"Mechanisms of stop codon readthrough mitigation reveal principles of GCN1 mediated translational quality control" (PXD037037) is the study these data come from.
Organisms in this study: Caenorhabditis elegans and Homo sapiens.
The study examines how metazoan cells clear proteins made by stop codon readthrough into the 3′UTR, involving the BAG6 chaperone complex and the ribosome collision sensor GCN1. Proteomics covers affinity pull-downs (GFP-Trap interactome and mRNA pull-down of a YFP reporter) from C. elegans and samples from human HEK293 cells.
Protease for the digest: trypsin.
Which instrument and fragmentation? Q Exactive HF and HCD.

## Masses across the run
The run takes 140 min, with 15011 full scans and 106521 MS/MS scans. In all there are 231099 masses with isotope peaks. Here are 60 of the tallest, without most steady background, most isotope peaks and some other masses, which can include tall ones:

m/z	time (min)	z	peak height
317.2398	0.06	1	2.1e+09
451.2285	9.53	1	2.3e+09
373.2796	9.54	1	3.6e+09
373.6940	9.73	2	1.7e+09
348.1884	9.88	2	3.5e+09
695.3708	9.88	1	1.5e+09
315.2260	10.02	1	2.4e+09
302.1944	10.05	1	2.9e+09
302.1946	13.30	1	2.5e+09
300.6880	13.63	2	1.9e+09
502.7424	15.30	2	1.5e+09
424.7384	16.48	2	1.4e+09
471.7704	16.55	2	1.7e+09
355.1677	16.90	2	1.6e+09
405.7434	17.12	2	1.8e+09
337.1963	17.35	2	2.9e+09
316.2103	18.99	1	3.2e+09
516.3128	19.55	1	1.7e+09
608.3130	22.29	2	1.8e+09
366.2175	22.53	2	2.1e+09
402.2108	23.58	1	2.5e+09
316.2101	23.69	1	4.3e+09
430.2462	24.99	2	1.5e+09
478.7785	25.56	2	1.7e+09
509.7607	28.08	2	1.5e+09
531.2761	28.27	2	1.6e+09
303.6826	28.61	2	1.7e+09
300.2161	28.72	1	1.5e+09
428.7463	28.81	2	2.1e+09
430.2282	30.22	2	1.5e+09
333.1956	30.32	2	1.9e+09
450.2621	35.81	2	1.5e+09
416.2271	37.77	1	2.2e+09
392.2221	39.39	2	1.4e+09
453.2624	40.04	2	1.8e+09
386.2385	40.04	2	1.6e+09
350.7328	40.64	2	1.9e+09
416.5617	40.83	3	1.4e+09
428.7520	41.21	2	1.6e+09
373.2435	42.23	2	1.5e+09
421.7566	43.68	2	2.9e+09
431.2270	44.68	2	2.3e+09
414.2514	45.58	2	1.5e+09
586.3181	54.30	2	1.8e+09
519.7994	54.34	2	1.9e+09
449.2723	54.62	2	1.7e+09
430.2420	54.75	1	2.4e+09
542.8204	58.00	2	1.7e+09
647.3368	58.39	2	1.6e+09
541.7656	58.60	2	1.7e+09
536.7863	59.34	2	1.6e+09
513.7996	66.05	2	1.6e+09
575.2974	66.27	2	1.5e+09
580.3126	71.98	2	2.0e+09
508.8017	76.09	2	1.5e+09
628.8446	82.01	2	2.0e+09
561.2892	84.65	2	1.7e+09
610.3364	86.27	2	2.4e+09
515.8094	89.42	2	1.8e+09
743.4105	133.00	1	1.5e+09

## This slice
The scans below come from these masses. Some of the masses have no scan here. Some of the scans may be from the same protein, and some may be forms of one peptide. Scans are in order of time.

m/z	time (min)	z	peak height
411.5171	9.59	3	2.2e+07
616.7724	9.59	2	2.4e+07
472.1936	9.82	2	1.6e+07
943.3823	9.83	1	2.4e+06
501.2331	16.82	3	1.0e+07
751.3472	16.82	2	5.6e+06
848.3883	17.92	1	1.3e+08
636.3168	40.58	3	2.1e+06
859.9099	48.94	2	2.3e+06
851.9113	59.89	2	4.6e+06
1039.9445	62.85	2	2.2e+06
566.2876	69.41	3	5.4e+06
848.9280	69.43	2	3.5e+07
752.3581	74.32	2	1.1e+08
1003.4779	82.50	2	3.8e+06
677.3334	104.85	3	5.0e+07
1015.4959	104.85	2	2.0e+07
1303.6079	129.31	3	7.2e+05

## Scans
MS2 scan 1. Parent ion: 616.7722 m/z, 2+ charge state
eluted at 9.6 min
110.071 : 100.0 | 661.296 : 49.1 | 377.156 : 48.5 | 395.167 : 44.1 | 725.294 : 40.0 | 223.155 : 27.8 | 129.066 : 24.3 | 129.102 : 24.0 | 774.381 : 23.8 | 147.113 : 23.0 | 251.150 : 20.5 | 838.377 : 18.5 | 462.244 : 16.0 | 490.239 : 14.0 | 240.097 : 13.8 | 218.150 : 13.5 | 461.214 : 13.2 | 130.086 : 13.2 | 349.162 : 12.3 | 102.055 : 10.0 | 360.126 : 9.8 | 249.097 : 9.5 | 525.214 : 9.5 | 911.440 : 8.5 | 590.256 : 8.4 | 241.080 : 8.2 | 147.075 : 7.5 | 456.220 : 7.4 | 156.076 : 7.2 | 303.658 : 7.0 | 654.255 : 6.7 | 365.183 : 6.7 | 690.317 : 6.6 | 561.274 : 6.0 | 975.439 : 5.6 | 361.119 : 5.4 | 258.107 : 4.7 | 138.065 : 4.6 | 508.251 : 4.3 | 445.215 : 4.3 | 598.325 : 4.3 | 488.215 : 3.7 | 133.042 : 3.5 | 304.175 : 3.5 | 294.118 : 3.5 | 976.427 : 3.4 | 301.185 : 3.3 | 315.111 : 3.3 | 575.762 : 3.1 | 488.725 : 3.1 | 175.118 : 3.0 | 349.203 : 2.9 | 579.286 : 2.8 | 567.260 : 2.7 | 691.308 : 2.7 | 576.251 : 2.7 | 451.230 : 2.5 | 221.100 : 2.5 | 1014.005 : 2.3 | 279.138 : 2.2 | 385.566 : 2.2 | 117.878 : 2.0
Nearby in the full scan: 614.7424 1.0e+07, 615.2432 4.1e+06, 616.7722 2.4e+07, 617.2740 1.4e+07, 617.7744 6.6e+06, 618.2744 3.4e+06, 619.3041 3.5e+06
Ions assigned: 147.11: y(1), 218.15: y(2), 365.18: y(3), 525.21: y(4), 654.26: y(5), 725.29: y(6), 838.38: y(7), 975.44: y(8), 258.11: b(2), 395.17: b(3), 508.25: b(4), 579.29: b(5), 129.10: y(1)-H2O, 130.09: y(1)-NH3, 301.19: y(3)-CH4SO, 461.21: y(4)-CH4SO, 590.26: y(5)-CH4SO, 661.30: y(6)-CH4SO, 774.38: y(7)-CH4SO, 911.44: y(8)-CH4SO, 240.10: b(2)-H2O, 241.08: b(2)-NH3, 377.16: b(3)-H2O, 490.24: b(4)-H2O, 561.27: b(5)-H2O, 690.32: b(6)-H2O, 691.31: b(6)-NH3, 102.06: a(1), 223.16: int(HI-CO), 251.15: int(HI), 361.12: int(AEC(cam)), 451.23: int(HIAE), 110.07: Imm-H, 133.04: Imm-C(cam)
Possible sequences: {"EQHIAEC(cam)M(ox)AK": "99%"}
From: Large ribosomal subunit protein mL64 (GADD45GIP1, Q8TAE8, Homo sapiens)

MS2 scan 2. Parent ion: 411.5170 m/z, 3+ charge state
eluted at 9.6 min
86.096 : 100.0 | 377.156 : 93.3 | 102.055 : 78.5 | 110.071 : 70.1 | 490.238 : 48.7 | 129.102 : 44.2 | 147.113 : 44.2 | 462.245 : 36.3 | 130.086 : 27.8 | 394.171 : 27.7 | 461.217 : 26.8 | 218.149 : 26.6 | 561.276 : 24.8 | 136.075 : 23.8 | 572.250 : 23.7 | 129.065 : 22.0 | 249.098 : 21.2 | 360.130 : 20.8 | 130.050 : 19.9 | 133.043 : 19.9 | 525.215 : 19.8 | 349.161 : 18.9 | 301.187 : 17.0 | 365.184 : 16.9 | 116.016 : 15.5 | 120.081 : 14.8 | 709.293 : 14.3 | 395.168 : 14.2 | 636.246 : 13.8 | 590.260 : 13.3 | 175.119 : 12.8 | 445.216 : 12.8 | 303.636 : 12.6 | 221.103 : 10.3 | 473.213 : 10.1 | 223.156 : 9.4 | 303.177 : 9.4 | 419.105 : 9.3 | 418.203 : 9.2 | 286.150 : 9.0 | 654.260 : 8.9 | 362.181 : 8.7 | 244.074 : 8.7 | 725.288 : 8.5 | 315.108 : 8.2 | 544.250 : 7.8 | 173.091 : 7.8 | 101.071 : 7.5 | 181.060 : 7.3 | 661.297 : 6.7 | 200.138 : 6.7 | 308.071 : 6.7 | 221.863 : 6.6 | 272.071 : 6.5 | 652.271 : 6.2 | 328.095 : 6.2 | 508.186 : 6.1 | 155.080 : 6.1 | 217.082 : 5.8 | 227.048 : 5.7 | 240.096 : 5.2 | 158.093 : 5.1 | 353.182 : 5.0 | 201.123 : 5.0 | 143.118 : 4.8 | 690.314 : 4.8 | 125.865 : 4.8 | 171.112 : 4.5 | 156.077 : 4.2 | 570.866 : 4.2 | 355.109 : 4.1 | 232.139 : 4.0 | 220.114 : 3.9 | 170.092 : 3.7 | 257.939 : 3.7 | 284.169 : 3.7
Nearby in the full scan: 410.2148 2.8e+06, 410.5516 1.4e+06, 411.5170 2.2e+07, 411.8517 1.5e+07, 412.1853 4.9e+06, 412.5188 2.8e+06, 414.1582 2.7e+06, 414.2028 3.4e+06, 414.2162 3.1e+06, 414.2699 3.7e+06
Same neutral mass as scan 1, at another charge and at about the same time. The peaks in common include that scan's b(3), y(1), y(2), y(3), y(4), y(5) and y(6).
Ions assigned: 147.11: y(1), 218.15: y(2), 365.18: y(3), 525.22: y(4), 654.26: y(5), 725.29: y(6), 395.17: b(3), 129.10: y(1)-H2O, 130.09: y(1)-NH3, 200.14: y(2)-H2O, 201.12: y(2)-NH3, 301.19: y(3)-CH4SO, 461.22: y(4)-CH4SO, 508.19: y(4)-NH3, 590.26: y(5)-CH4SO, 636.25: y(5)-H2O, 661.30: y(6)-CH4SO, 240.10: b(2)-H2O, 377.16: b(3)-H2O, 490.24: b(4)-H2O, 561.28: b(5)-H2O, 690.31: b(6)-H2O, 102.06: a(1), 308.07: int(C(cam)M(ox)), 86.10: Imm-L/I, 101.07: Imm-Q, 110.07: Imm-H, 133.04: Imm-C(cam)
Possible sequences: {"EQHIAEC(cam)M(ox)AK": "99%"}
From: Large ribosomal subunit protein mL64 (GADD45GIP1, Q8TAE8, Homo sapiens)

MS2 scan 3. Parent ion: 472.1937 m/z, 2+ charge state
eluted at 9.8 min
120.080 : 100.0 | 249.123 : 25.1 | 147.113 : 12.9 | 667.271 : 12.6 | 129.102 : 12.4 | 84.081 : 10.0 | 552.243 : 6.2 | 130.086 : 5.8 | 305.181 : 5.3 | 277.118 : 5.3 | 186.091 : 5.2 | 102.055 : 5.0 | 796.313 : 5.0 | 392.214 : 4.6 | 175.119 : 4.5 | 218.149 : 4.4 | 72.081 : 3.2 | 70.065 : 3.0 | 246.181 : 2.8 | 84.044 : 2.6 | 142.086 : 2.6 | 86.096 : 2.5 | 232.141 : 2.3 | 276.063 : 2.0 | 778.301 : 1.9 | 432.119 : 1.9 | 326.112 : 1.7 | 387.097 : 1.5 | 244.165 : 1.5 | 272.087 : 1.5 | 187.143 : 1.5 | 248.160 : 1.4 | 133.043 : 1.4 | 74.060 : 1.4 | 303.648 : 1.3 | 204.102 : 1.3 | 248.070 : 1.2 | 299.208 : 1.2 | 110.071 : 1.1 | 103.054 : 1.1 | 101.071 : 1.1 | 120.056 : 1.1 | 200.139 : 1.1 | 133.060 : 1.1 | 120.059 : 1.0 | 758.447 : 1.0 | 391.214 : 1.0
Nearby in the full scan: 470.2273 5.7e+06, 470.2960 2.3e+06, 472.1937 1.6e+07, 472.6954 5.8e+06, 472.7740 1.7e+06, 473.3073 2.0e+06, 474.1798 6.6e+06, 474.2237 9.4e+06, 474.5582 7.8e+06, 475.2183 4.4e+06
Ions assigned: 147.11: y(1), 218.15: y(2), 305.18: y(3), 392.21: y(4), 552.24: y(5), 667.27: y(6), 796.31: y(7), 277.12: b(2), 129.10: y(1)-H2O, 130.09: y(1)-NH3, 200.14: y(2)-H2O, 778.30: y(7)-H2O, 249.12: a(2), 248.07: int(C(cam)S), 276.06: int(DC(cam)), 84.04: Imm-E-H2O, 84.08: Imm-K-NH3, 102.06: Imm-E, 120.08: Imm-F, 133.04: Imm-C(cam)
Possible sequences: {"FEDC(cam)SSAK": "99%"}
From: ATP-dependent RNA helicase DHX15 (DHX15, O43143, Homo sapiens)

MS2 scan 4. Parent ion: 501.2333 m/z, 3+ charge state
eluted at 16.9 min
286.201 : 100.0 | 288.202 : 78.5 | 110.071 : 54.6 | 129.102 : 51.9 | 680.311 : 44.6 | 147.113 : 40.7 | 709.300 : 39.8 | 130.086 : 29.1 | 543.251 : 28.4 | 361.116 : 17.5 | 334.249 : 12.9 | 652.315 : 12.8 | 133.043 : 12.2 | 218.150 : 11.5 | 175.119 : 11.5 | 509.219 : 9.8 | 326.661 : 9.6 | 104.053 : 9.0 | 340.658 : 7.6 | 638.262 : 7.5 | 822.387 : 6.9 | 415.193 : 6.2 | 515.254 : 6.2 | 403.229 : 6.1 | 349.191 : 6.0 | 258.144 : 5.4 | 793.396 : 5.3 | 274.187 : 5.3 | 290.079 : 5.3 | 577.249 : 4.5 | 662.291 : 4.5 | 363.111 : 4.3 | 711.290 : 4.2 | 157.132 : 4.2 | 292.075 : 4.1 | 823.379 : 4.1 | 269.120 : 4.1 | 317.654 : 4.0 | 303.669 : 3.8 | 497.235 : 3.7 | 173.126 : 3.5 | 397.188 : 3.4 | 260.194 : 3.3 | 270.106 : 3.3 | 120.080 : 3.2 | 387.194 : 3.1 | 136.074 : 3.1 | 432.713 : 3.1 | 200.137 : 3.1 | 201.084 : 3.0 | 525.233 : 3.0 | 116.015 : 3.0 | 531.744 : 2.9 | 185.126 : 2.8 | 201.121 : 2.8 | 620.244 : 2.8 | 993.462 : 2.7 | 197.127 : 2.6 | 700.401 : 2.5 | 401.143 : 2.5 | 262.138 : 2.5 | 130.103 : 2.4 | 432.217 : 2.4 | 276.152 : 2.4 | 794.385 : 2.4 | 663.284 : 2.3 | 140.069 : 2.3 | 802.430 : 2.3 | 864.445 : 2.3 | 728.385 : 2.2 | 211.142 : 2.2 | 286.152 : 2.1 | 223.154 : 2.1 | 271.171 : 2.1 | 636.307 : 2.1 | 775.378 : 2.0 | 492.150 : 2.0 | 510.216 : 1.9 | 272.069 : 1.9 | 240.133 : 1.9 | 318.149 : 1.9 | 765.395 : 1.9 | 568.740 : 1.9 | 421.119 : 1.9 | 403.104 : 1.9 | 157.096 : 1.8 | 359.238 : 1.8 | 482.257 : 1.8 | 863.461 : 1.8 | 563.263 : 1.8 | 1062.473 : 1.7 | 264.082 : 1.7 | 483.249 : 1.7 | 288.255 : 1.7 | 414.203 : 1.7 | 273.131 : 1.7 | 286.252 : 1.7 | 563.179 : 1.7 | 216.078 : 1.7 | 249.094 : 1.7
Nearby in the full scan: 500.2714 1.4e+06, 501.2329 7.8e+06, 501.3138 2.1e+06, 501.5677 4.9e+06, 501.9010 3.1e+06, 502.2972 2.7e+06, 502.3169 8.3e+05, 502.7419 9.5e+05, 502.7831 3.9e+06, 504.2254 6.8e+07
Ions assigned: 147.11: y(1), 218.15: y(2), 349.19: y(3), 509.22: y(4), 638.26: y(5), 709.30: y(6), 822.39: y(7), 286.15: b(2), 415.19: b(3), 543.25: b(4), 680.31: b(5), 340.66: b(5)(2+), 793.40: b(6), 432.71: b(7)(2+), 993.46: b(8), 497.24: b(8)(2+), 577.25: b(9)(2+), 129.10: y(1)-H2O, 130.09: y(1)-NH3, 200.14: y(2)-H2O, 201.12: y(2)-NH3, 620.24: y(5)-H2O, 269.12: b(2)-NH3, 397.19: b(3)-H2O, 525.23: b(4)-H2O, 662.29: b(5)-H2O, 663.28: b(5)-NH3, 775.38: b(6)-H2O, 568.74: b(9)-NH3(2+), 387.19: a(3), 515.25: a(4), 652.32: a(5), 765.40: a(6), 157.13: int(IA-CO), 185.13: int(IA), 201.08: int(AE), 272.07: int(EC(cam)-H2O), 290.08: int(EC(cam)), 361.12: int(AEC(cam)), 421.12: int(EC(cam)M), 104.05: Imm-M, 110.07: Imm-H, 133.04: Imm-C(cam)
Possible sequences: {"EREQHIAEC(cam)MAK": "99%"}
From: Large ribosomal subunit protein mL64 (GADD45GIP1, Q8TAE8, Homo sapiens)

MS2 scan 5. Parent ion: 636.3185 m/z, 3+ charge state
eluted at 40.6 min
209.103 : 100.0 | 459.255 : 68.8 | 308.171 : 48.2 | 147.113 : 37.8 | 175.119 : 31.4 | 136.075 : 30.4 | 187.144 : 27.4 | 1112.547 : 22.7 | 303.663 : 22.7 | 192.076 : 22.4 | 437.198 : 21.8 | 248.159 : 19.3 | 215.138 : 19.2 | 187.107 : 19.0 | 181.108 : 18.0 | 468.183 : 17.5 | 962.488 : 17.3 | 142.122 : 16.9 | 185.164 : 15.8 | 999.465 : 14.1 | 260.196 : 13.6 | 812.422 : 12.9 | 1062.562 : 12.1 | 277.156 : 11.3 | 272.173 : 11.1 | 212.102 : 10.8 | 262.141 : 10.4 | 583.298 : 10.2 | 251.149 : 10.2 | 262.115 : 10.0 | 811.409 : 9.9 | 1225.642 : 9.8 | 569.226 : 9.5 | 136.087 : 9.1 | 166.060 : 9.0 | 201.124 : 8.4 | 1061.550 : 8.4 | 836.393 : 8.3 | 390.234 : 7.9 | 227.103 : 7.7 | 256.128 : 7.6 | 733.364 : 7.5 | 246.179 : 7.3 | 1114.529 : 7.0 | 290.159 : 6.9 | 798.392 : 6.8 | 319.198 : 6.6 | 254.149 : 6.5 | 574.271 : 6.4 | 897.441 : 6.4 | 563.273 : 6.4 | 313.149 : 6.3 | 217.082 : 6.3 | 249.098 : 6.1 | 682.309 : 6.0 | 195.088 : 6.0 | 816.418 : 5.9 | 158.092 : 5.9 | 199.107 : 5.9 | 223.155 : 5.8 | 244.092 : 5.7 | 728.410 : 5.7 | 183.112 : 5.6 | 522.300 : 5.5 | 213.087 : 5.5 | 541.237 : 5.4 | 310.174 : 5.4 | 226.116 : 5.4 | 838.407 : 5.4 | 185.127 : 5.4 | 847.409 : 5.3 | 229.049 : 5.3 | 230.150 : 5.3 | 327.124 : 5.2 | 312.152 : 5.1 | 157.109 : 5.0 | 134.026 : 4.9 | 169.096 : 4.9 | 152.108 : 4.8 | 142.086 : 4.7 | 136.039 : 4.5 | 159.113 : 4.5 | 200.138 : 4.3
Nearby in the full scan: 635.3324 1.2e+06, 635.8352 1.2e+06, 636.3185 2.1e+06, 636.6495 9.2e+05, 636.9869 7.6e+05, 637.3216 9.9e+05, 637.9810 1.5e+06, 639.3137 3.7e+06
Ions assigned: 147.11: y(1), 248.16: y(2), 319.20: y(3), 563.27: y(5), 836.39: y(7), 999.47: y(8), 1112.55: y(9), 1225.64: y(10), 897.44: y(16)(2+), 215.14: b(2), 682.31: b(7), 230.15: y(2)-H2O, 209.10: y(4)-NH3(2+), 838.41: y(15)-NH3(2+), 312.15: b(3)-H2O, 187.14: a(2), 308.17: int(GHI), 136.08: Imm-Y
Possible sequences: {"ITDSAGHILYSK(cm)EDATK": "70%"}
From: Transmembrane emp24 domain-containing protein 10 (TMED10, P49755, Homo sapiens), if the peptide is right

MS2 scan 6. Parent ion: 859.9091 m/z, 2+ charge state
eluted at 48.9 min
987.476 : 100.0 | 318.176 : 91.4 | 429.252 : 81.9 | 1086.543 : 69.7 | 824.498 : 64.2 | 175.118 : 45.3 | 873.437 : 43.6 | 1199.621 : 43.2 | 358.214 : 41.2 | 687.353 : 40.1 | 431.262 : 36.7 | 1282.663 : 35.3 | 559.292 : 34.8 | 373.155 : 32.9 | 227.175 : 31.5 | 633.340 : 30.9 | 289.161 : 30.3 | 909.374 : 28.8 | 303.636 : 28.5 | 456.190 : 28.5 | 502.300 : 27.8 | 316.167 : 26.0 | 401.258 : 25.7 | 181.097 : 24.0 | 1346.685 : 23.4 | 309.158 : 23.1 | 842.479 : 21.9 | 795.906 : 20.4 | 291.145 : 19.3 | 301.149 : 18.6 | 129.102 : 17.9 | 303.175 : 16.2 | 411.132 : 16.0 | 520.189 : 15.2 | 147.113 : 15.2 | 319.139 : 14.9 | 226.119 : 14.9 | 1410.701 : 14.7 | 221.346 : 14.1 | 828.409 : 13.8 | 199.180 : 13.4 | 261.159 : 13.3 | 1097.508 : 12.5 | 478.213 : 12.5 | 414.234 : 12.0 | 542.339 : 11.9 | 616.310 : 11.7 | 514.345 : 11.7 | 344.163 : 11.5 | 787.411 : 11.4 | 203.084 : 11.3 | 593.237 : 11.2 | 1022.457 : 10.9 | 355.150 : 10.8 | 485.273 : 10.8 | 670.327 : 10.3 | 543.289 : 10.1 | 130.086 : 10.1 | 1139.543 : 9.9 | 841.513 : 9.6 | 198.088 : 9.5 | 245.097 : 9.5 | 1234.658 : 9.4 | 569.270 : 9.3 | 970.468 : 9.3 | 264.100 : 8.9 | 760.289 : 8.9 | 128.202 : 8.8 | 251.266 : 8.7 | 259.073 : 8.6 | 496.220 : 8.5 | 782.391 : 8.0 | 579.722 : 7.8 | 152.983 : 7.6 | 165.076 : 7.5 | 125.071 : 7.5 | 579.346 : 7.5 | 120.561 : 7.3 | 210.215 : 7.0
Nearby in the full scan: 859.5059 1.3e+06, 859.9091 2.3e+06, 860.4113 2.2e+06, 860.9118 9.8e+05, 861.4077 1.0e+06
Ions assigned: 175.12: y(1), 303.18: y(2), 559.29: y(4), 687.35: y(5), 873.44: y(6), 987.48: y(7), 1086.54: y(8), 1199.62: y(9), 1346.69: y(10), 245.10: b(2), 373.16: b(3), 520.19: b(4), 670.33: y(5)-NH3, 970.47: y(7)-NH3, 1282.66: y(10)-CH4SO, 181.10: b(2)-CH4SO, 309.16: b(3)-CH4SO, 355.15: b(3)-H2O, 456.19: b(4)-CH4SO, 782.39: b(7)-CH4SO
Possible sequences: {"M(ox)PQM(ox)IVNWQQQQR": "99%"}
From: Large ribosomal subunit protein mL64 (GADD45GIP1, Q8TAE8, Homo sapiens)

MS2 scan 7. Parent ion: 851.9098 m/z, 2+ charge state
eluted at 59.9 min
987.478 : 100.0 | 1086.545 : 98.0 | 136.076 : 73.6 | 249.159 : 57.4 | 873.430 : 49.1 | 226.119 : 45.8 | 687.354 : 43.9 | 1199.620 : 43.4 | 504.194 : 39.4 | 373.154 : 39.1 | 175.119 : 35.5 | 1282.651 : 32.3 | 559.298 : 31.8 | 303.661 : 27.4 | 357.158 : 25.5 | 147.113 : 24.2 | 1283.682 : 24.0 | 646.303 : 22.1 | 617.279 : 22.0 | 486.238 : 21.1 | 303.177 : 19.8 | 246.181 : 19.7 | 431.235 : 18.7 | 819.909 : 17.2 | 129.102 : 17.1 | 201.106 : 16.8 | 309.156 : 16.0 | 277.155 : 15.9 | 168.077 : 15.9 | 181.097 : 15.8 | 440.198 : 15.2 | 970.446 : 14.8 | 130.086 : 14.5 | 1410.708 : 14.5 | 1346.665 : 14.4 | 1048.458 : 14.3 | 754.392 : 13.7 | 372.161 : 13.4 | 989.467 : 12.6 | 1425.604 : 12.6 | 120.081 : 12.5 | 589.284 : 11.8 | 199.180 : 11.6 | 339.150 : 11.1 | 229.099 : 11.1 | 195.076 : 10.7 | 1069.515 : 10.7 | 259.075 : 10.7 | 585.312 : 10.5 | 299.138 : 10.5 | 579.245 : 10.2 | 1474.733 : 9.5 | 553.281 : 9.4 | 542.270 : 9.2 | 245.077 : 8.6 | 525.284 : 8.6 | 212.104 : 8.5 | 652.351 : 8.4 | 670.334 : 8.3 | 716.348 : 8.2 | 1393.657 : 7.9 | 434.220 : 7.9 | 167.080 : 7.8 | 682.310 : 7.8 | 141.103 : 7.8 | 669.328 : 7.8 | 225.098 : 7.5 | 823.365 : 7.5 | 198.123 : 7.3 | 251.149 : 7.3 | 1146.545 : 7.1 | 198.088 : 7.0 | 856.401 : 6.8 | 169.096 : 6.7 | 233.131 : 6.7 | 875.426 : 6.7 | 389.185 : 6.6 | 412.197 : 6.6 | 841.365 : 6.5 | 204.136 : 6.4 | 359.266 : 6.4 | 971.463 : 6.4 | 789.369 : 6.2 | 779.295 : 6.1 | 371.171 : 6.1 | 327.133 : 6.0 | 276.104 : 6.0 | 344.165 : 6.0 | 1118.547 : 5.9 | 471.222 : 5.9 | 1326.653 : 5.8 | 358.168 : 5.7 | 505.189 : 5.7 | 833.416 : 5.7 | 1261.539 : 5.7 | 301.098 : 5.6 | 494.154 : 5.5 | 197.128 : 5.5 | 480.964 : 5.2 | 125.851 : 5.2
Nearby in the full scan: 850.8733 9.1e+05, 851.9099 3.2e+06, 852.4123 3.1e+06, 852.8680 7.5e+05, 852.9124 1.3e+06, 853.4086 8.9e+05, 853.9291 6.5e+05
Relative to scan 6, this peptide measures about 16.00 Da lighter. Recurring here: scan 6's y(2), y(4), y(5), y(6), y(7), y(8), y(9) and y(10). Shifted by that mass: that scan's b(2) to 229.10, b(3) to 357.16, b(4) to 504.19.
Ions assigned: 175.12: y(1), 303.18: y(2), 431.24: y(3), 559.30: y(4), 687.35: y(5), 873.43: y(6), 987.48: y(7), 1086.55: y(8), 1199.62: y(9), 1346.67: y(10), 1474.73: y(11), 229.10: b(2), 357.16: b(3), 504.19: b(4), 617.28: b(5), 716.35: b(6), 542.27: y(4)-NH3, 670.33: y(5)-NH3, 856.40: y(6)-NH3, 970.45: y(7)-NH3, 1069.52: y(8)-NH3, 339.15: b(3)-H2O, 440.20: b(4)-CH4SO, 553.28: b(5)-CH4SO, 652.35: b(6)-CH4SO, 201.11: a(2), 589.28: a(5), 819.91: prec-CH4SO(2+), 373.15: int(PQM(ox)), 389.19: int(QM(ox)I), 486.24: int(PQM(ox)I)
Possible sequences: {"MPQM(ox)IVNWQQQQR": "99%"}
From: Large ribosomal subunit protein mL64 (GADD45GIP1, Q8TAE8, Homo sapiens)

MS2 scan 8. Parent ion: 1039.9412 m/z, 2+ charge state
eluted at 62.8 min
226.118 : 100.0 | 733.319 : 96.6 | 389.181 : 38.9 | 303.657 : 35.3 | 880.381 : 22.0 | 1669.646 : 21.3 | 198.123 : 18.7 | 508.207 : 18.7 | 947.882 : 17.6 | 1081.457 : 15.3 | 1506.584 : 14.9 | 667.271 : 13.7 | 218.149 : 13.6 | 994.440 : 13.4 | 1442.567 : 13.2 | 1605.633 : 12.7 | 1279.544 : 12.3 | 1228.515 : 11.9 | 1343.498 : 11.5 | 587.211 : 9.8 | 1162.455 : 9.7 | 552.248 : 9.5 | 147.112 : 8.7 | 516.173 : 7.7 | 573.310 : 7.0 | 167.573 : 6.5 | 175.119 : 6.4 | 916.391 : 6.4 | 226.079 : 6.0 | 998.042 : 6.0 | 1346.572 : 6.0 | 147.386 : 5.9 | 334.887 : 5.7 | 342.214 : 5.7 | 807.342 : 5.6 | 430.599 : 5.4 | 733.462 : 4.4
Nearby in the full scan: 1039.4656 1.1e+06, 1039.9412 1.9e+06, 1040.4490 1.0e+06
Ions assigned: 147.11: y(1), 218.15: y(2), 733.32: y(6), 880.38: y(7), 994.44: y(8), 1081.46: y(9), 1506.58: y(12), 1669.65: y(13), 947.88: y(15)(2+), 573.31: b(5), 1346.57: b(11), 198.12: int(PQ-CO), 226.12: int(PQ), 389.18: int(PQY), 516.17: int(PQ(deam)C(cam)E), 552.25: int(PQYY), 587.21: int(PQ(deam)C(cam)EA), 667.27: int(PQYYD)
Possible sequences: {"IAPQYYDM(ox)SNFPQ(deam)C(cam)EAK": "60%"}
From: ATP-dependent RNA helicase DHX15 (DHX15, O43143, Homo sapiens), if the peptide is right

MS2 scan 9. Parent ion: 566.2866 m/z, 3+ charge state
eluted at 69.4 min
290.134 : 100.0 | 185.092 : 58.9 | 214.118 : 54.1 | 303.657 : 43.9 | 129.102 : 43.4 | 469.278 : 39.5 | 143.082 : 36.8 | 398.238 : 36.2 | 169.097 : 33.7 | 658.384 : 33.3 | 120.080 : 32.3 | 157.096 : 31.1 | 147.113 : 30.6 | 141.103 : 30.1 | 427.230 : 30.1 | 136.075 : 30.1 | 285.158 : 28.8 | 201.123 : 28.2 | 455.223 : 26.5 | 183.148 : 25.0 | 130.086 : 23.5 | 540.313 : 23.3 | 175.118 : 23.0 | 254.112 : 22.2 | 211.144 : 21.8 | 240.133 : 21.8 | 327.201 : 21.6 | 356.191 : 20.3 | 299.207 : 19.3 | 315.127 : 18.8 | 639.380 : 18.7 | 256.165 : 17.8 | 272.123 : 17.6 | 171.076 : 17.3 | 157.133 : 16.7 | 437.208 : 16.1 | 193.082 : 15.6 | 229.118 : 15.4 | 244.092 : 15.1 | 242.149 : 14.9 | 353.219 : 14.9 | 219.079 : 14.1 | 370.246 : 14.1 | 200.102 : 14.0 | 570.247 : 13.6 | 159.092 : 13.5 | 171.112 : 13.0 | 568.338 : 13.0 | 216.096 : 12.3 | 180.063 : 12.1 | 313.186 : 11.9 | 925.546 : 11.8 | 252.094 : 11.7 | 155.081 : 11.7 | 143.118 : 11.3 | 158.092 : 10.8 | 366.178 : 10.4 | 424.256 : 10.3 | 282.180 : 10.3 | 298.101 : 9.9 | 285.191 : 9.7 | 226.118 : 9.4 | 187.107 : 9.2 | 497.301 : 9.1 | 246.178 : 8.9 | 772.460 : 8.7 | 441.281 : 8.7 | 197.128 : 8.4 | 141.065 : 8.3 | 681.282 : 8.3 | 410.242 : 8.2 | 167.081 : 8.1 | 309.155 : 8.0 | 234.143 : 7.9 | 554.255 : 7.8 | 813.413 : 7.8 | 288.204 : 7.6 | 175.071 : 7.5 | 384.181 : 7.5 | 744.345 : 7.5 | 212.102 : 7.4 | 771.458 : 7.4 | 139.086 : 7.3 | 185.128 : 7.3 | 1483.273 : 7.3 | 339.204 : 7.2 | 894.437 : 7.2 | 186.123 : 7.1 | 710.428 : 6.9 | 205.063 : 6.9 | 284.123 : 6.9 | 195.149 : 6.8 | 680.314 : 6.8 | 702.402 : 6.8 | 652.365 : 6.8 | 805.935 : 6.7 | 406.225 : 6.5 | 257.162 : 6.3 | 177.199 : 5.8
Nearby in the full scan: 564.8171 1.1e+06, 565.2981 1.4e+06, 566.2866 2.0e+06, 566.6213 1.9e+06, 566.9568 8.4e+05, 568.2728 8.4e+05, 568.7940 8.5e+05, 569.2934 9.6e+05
Ions assigned: 193.08: y(2), 290.13: y(3), 744.35: y(9), 143.08: b(2), 214.12: b(3), 327.20: b(4), 398.24: b(5), 469.28: b(6), 540.31: b(7), 639.38: b(8), 710.43: b(9), 175.07: y(2)-H2O, 272.12: y(3)-H2O, 186.12: a(3), 299.21: a(4), 370.25: a(5), 441.28: a(6), 216.10: int(ASG), 226.12: int(GAP), 240.13: int(PAA), 242.15: int(AAV), 256.17: int(AAL), 284.12: int(DPA), 313.19: int(AAAV), 315.13: int(AQD), 455.22: int(PAASGA)
Possible sequences: {"AAALAAAVAQDPAASGAPSS": "99%"}
From: Large ribosomal subunit protein mL64 (GADD45GIP1, Q8TAE8, Homo sapiens)

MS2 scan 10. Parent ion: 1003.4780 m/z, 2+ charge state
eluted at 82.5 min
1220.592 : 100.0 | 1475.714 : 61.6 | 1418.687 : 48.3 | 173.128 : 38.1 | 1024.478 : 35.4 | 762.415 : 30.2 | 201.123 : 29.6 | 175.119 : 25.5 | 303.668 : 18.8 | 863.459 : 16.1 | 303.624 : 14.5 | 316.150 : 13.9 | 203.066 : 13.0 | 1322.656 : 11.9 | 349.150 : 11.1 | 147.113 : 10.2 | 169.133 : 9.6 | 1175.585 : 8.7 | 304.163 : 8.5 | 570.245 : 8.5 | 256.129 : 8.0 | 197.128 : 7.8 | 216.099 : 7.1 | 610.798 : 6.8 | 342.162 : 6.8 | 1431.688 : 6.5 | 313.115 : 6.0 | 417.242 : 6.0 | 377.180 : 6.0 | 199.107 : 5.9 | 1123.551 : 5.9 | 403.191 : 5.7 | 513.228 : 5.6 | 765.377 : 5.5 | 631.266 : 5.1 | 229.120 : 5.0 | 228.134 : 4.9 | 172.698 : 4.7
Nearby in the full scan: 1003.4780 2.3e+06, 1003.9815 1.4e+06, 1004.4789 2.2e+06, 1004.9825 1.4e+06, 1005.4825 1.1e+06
Ions assigned: no assignments
Possible sequences: none found

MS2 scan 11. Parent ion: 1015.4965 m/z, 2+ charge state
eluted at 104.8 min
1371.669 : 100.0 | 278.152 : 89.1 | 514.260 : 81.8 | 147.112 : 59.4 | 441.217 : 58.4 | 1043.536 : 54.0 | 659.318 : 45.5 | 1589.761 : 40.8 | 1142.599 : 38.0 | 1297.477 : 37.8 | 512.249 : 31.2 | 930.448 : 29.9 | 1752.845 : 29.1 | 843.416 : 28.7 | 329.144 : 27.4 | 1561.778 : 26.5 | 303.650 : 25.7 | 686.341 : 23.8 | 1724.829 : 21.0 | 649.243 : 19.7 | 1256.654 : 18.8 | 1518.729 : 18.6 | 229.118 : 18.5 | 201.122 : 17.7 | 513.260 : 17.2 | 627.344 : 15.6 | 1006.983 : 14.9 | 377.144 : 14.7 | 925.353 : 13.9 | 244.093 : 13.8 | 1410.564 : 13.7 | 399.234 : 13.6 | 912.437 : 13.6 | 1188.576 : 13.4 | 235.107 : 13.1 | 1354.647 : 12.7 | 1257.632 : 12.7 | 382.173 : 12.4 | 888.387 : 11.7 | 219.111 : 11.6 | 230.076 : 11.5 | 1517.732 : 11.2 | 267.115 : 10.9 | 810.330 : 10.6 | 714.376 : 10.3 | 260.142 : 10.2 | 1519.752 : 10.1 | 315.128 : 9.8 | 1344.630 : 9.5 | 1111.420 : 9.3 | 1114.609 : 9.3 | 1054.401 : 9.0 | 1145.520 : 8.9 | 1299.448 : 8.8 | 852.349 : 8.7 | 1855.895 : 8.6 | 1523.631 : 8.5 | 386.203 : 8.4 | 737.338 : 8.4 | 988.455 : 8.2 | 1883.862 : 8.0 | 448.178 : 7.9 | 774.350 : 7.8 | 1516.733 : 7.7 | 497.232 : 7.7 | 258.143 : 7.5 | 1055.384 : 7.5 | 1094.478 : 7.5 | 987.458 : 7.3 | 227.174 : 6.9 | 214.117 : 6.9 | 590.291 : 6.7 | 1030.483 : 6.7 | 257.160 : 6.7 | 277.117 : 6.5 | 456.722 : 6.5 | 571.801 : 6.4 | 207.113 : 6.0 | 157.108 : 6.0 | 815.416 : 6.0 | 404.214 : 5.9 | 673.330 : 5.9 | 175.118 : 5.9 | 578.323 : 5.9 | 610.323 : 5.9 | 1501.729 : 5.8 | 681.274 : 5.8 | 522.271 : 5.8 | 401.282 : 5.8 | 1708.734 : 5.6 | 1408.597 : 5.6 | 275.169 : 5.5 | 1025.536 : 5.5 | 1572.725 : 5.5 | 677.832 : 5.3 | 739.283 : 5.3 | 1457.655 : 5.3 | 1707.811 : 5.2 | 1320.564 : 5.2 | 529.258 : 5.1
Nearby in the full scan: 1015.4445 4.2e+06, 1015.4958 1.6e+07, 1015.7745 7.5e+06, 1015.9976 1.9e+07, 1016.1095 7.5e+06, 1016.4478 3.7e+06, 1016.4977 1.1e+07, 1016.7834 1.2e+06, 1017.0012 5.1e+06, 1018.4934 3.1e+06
Ions assigned: 147.11: y(1), 278.15: y(2), 441.22: y(3), 512.25: y(4), 659.32: y(5), 774.35: y(6), 888.39: y(7), 987.46: y(8), 1516.73: y(13), 399.23: b(3), 514.26: b(4), 627.34: b(5), 714.38: b(6), 843.42: b(7), 930.45: b(8), 1043.54: b(9), 522.27: b(9)(2+), 1142.60: b(10), 571.80: b(10)(2+), 1256.65: b(11), 1371.67: b(12), 686.34: b(12)(2+), 1518.73: b(13), 1589.76: b(14), 1752.85: b(15), 1883.86: b(16), 260.14: y(2)-H2O, 1855.90: y(16)-H2O, 497.23: b(4)-NH3, 610.32: b(5)-NH3, 912.44: b(8)-H2O, 456.72: b(8)-H2O(2+), 1025.54: b(9)-H2O, 513.26: b(9)-H2O(2+), 1354.65: b(12)-NH3, 677.83: b(12)-NH3(2+), 1501.73: b(13)-NH3, 1572.73: b(14)-NH3, 1114.61: a(10), 1561.78: a(14), 1006.98: prec-NH3(2+), 201.12: int(LS), 207.11: int(AY-CO), 214.12: int(VN), 219.11: int(FA), 229.12: int(DL), 230.08: int(ND), 235.11: int(AY), 329.14: int(VND), 377.14: int(NDF), 382.17: int(FAY), 448.18: int(NDFA), 988.46: y(8) isotope, 1517.73: y(13) isotope
Possible sequences: {"RLEDLSESIVNDFAYMK": "99%"}
From: Transmembrane emp24 domain-containing protein 10 (TMED10, P49755, Homo sapiens)

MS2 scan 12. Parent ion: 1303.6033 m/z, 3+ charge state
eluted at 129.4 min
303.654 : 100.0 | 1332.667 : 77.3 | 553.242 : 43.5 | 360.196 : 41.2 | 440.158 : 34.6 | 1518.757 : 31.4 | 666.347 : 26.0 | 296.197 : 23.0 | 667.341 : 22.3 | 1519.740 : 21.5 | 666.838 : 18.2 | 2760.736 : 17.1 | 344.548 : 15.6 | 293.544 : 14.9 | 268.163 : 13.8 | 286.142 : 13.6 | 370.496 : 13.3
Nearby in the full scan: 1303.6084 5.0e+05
Ions assigned: 1332.67: y(11), 666.84: y(11)(2+), 1518.76: y(13), 360.20: b(3), 296.20: b(3)-CH4SO, 667.34: y(11)(2+) isotope
Possible sequences: {"M(ox)VIASC(cam)DYNC(cam)SN(deam)EVLSITAMLSVPQC(cam)FVRPTEAK via the M+1 peak": "25%", "M(ox)VIASC(cam)DYN(deam)C(cam)SNEVLSITAMLSVPQC(cam)FVRPTEAK via the M+1 peak": "25%", "M(ox)VIASC(cam)DYNC(cam)SNEVLSITAMLSVPQC(cam)FVRPTEAK via the M+2 peak": "5%"}
A deamidated peptide is hard to tell from a heavier isotope of the unmodified one.
From: ATP-dependent RNA helicase DHX15 (DHX15, O43143, Homo sapiens), if the peptide is right

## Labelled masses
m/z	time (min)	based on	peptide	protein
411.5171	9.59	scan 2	EQHIAEC(cam)M(ox)AK	GADD45GIP1
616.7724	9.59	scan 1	EQHIAEC(cam)M(ox)AK	GADD45GIP1
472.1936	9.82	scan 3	FEDC(cam)SSAK	DHX15
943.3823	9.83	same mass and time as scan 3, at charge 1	FEDC(cam)SSAK	DHX15
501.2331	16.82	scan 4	EREQHIAEC(cam)MAK	GADD45GIP1
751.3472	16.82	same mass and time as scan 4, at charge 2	EREQHIAEC(cam)MAK	GADD45GIP1
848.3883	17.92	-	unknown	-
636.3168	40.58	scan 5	ITDSAGHILYSK(cm)EDATK (uncertain)	TMED10, if the peptide is right
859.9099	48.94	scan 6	M(ox)PQM(ox)IVNWQQQQR	GADD45GIP1
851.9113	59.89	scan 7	MPQM(ox)IVNWQQQQR	GADD45GIP1
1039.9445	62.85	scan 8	IAPQYYDM(ox)SNFPQ(deam)C(cam)EAK (uncertain)	DHX15, if the peptide is right
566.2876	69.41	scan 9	AAALAAAVAQDPAASGAPSS	GADD45GIP1
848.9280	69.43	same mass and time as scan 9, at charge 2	AAALAAAVAQDPAASGAPSS	GADD45GIP1
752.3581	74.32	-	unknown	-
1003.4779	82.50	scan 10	unknown	-
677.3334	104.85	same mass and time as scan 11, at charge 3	RLEDLSESIVNDFAYMK	TMED10
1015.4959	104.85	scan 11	RLEDLSESIVNDFAYMK	TMED10
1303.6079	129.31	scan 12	M(ox)VIASC(cam)DYNC(cam)SN(deam)EVLSITAMLSVPQC(cam)FVRPTEAK via the M+1 peak (only a guess)	DHX15, if the peptide is right

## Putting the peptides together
- Scans 1, 2, 4, 6, 7 and 9: 4 peptides of Large ribosomal subunit protein mL64 (GADD45GIP1, Q8TAE8, Homo sapiens). These scans cover residues 116-140 and 203-222 of its 222 residues.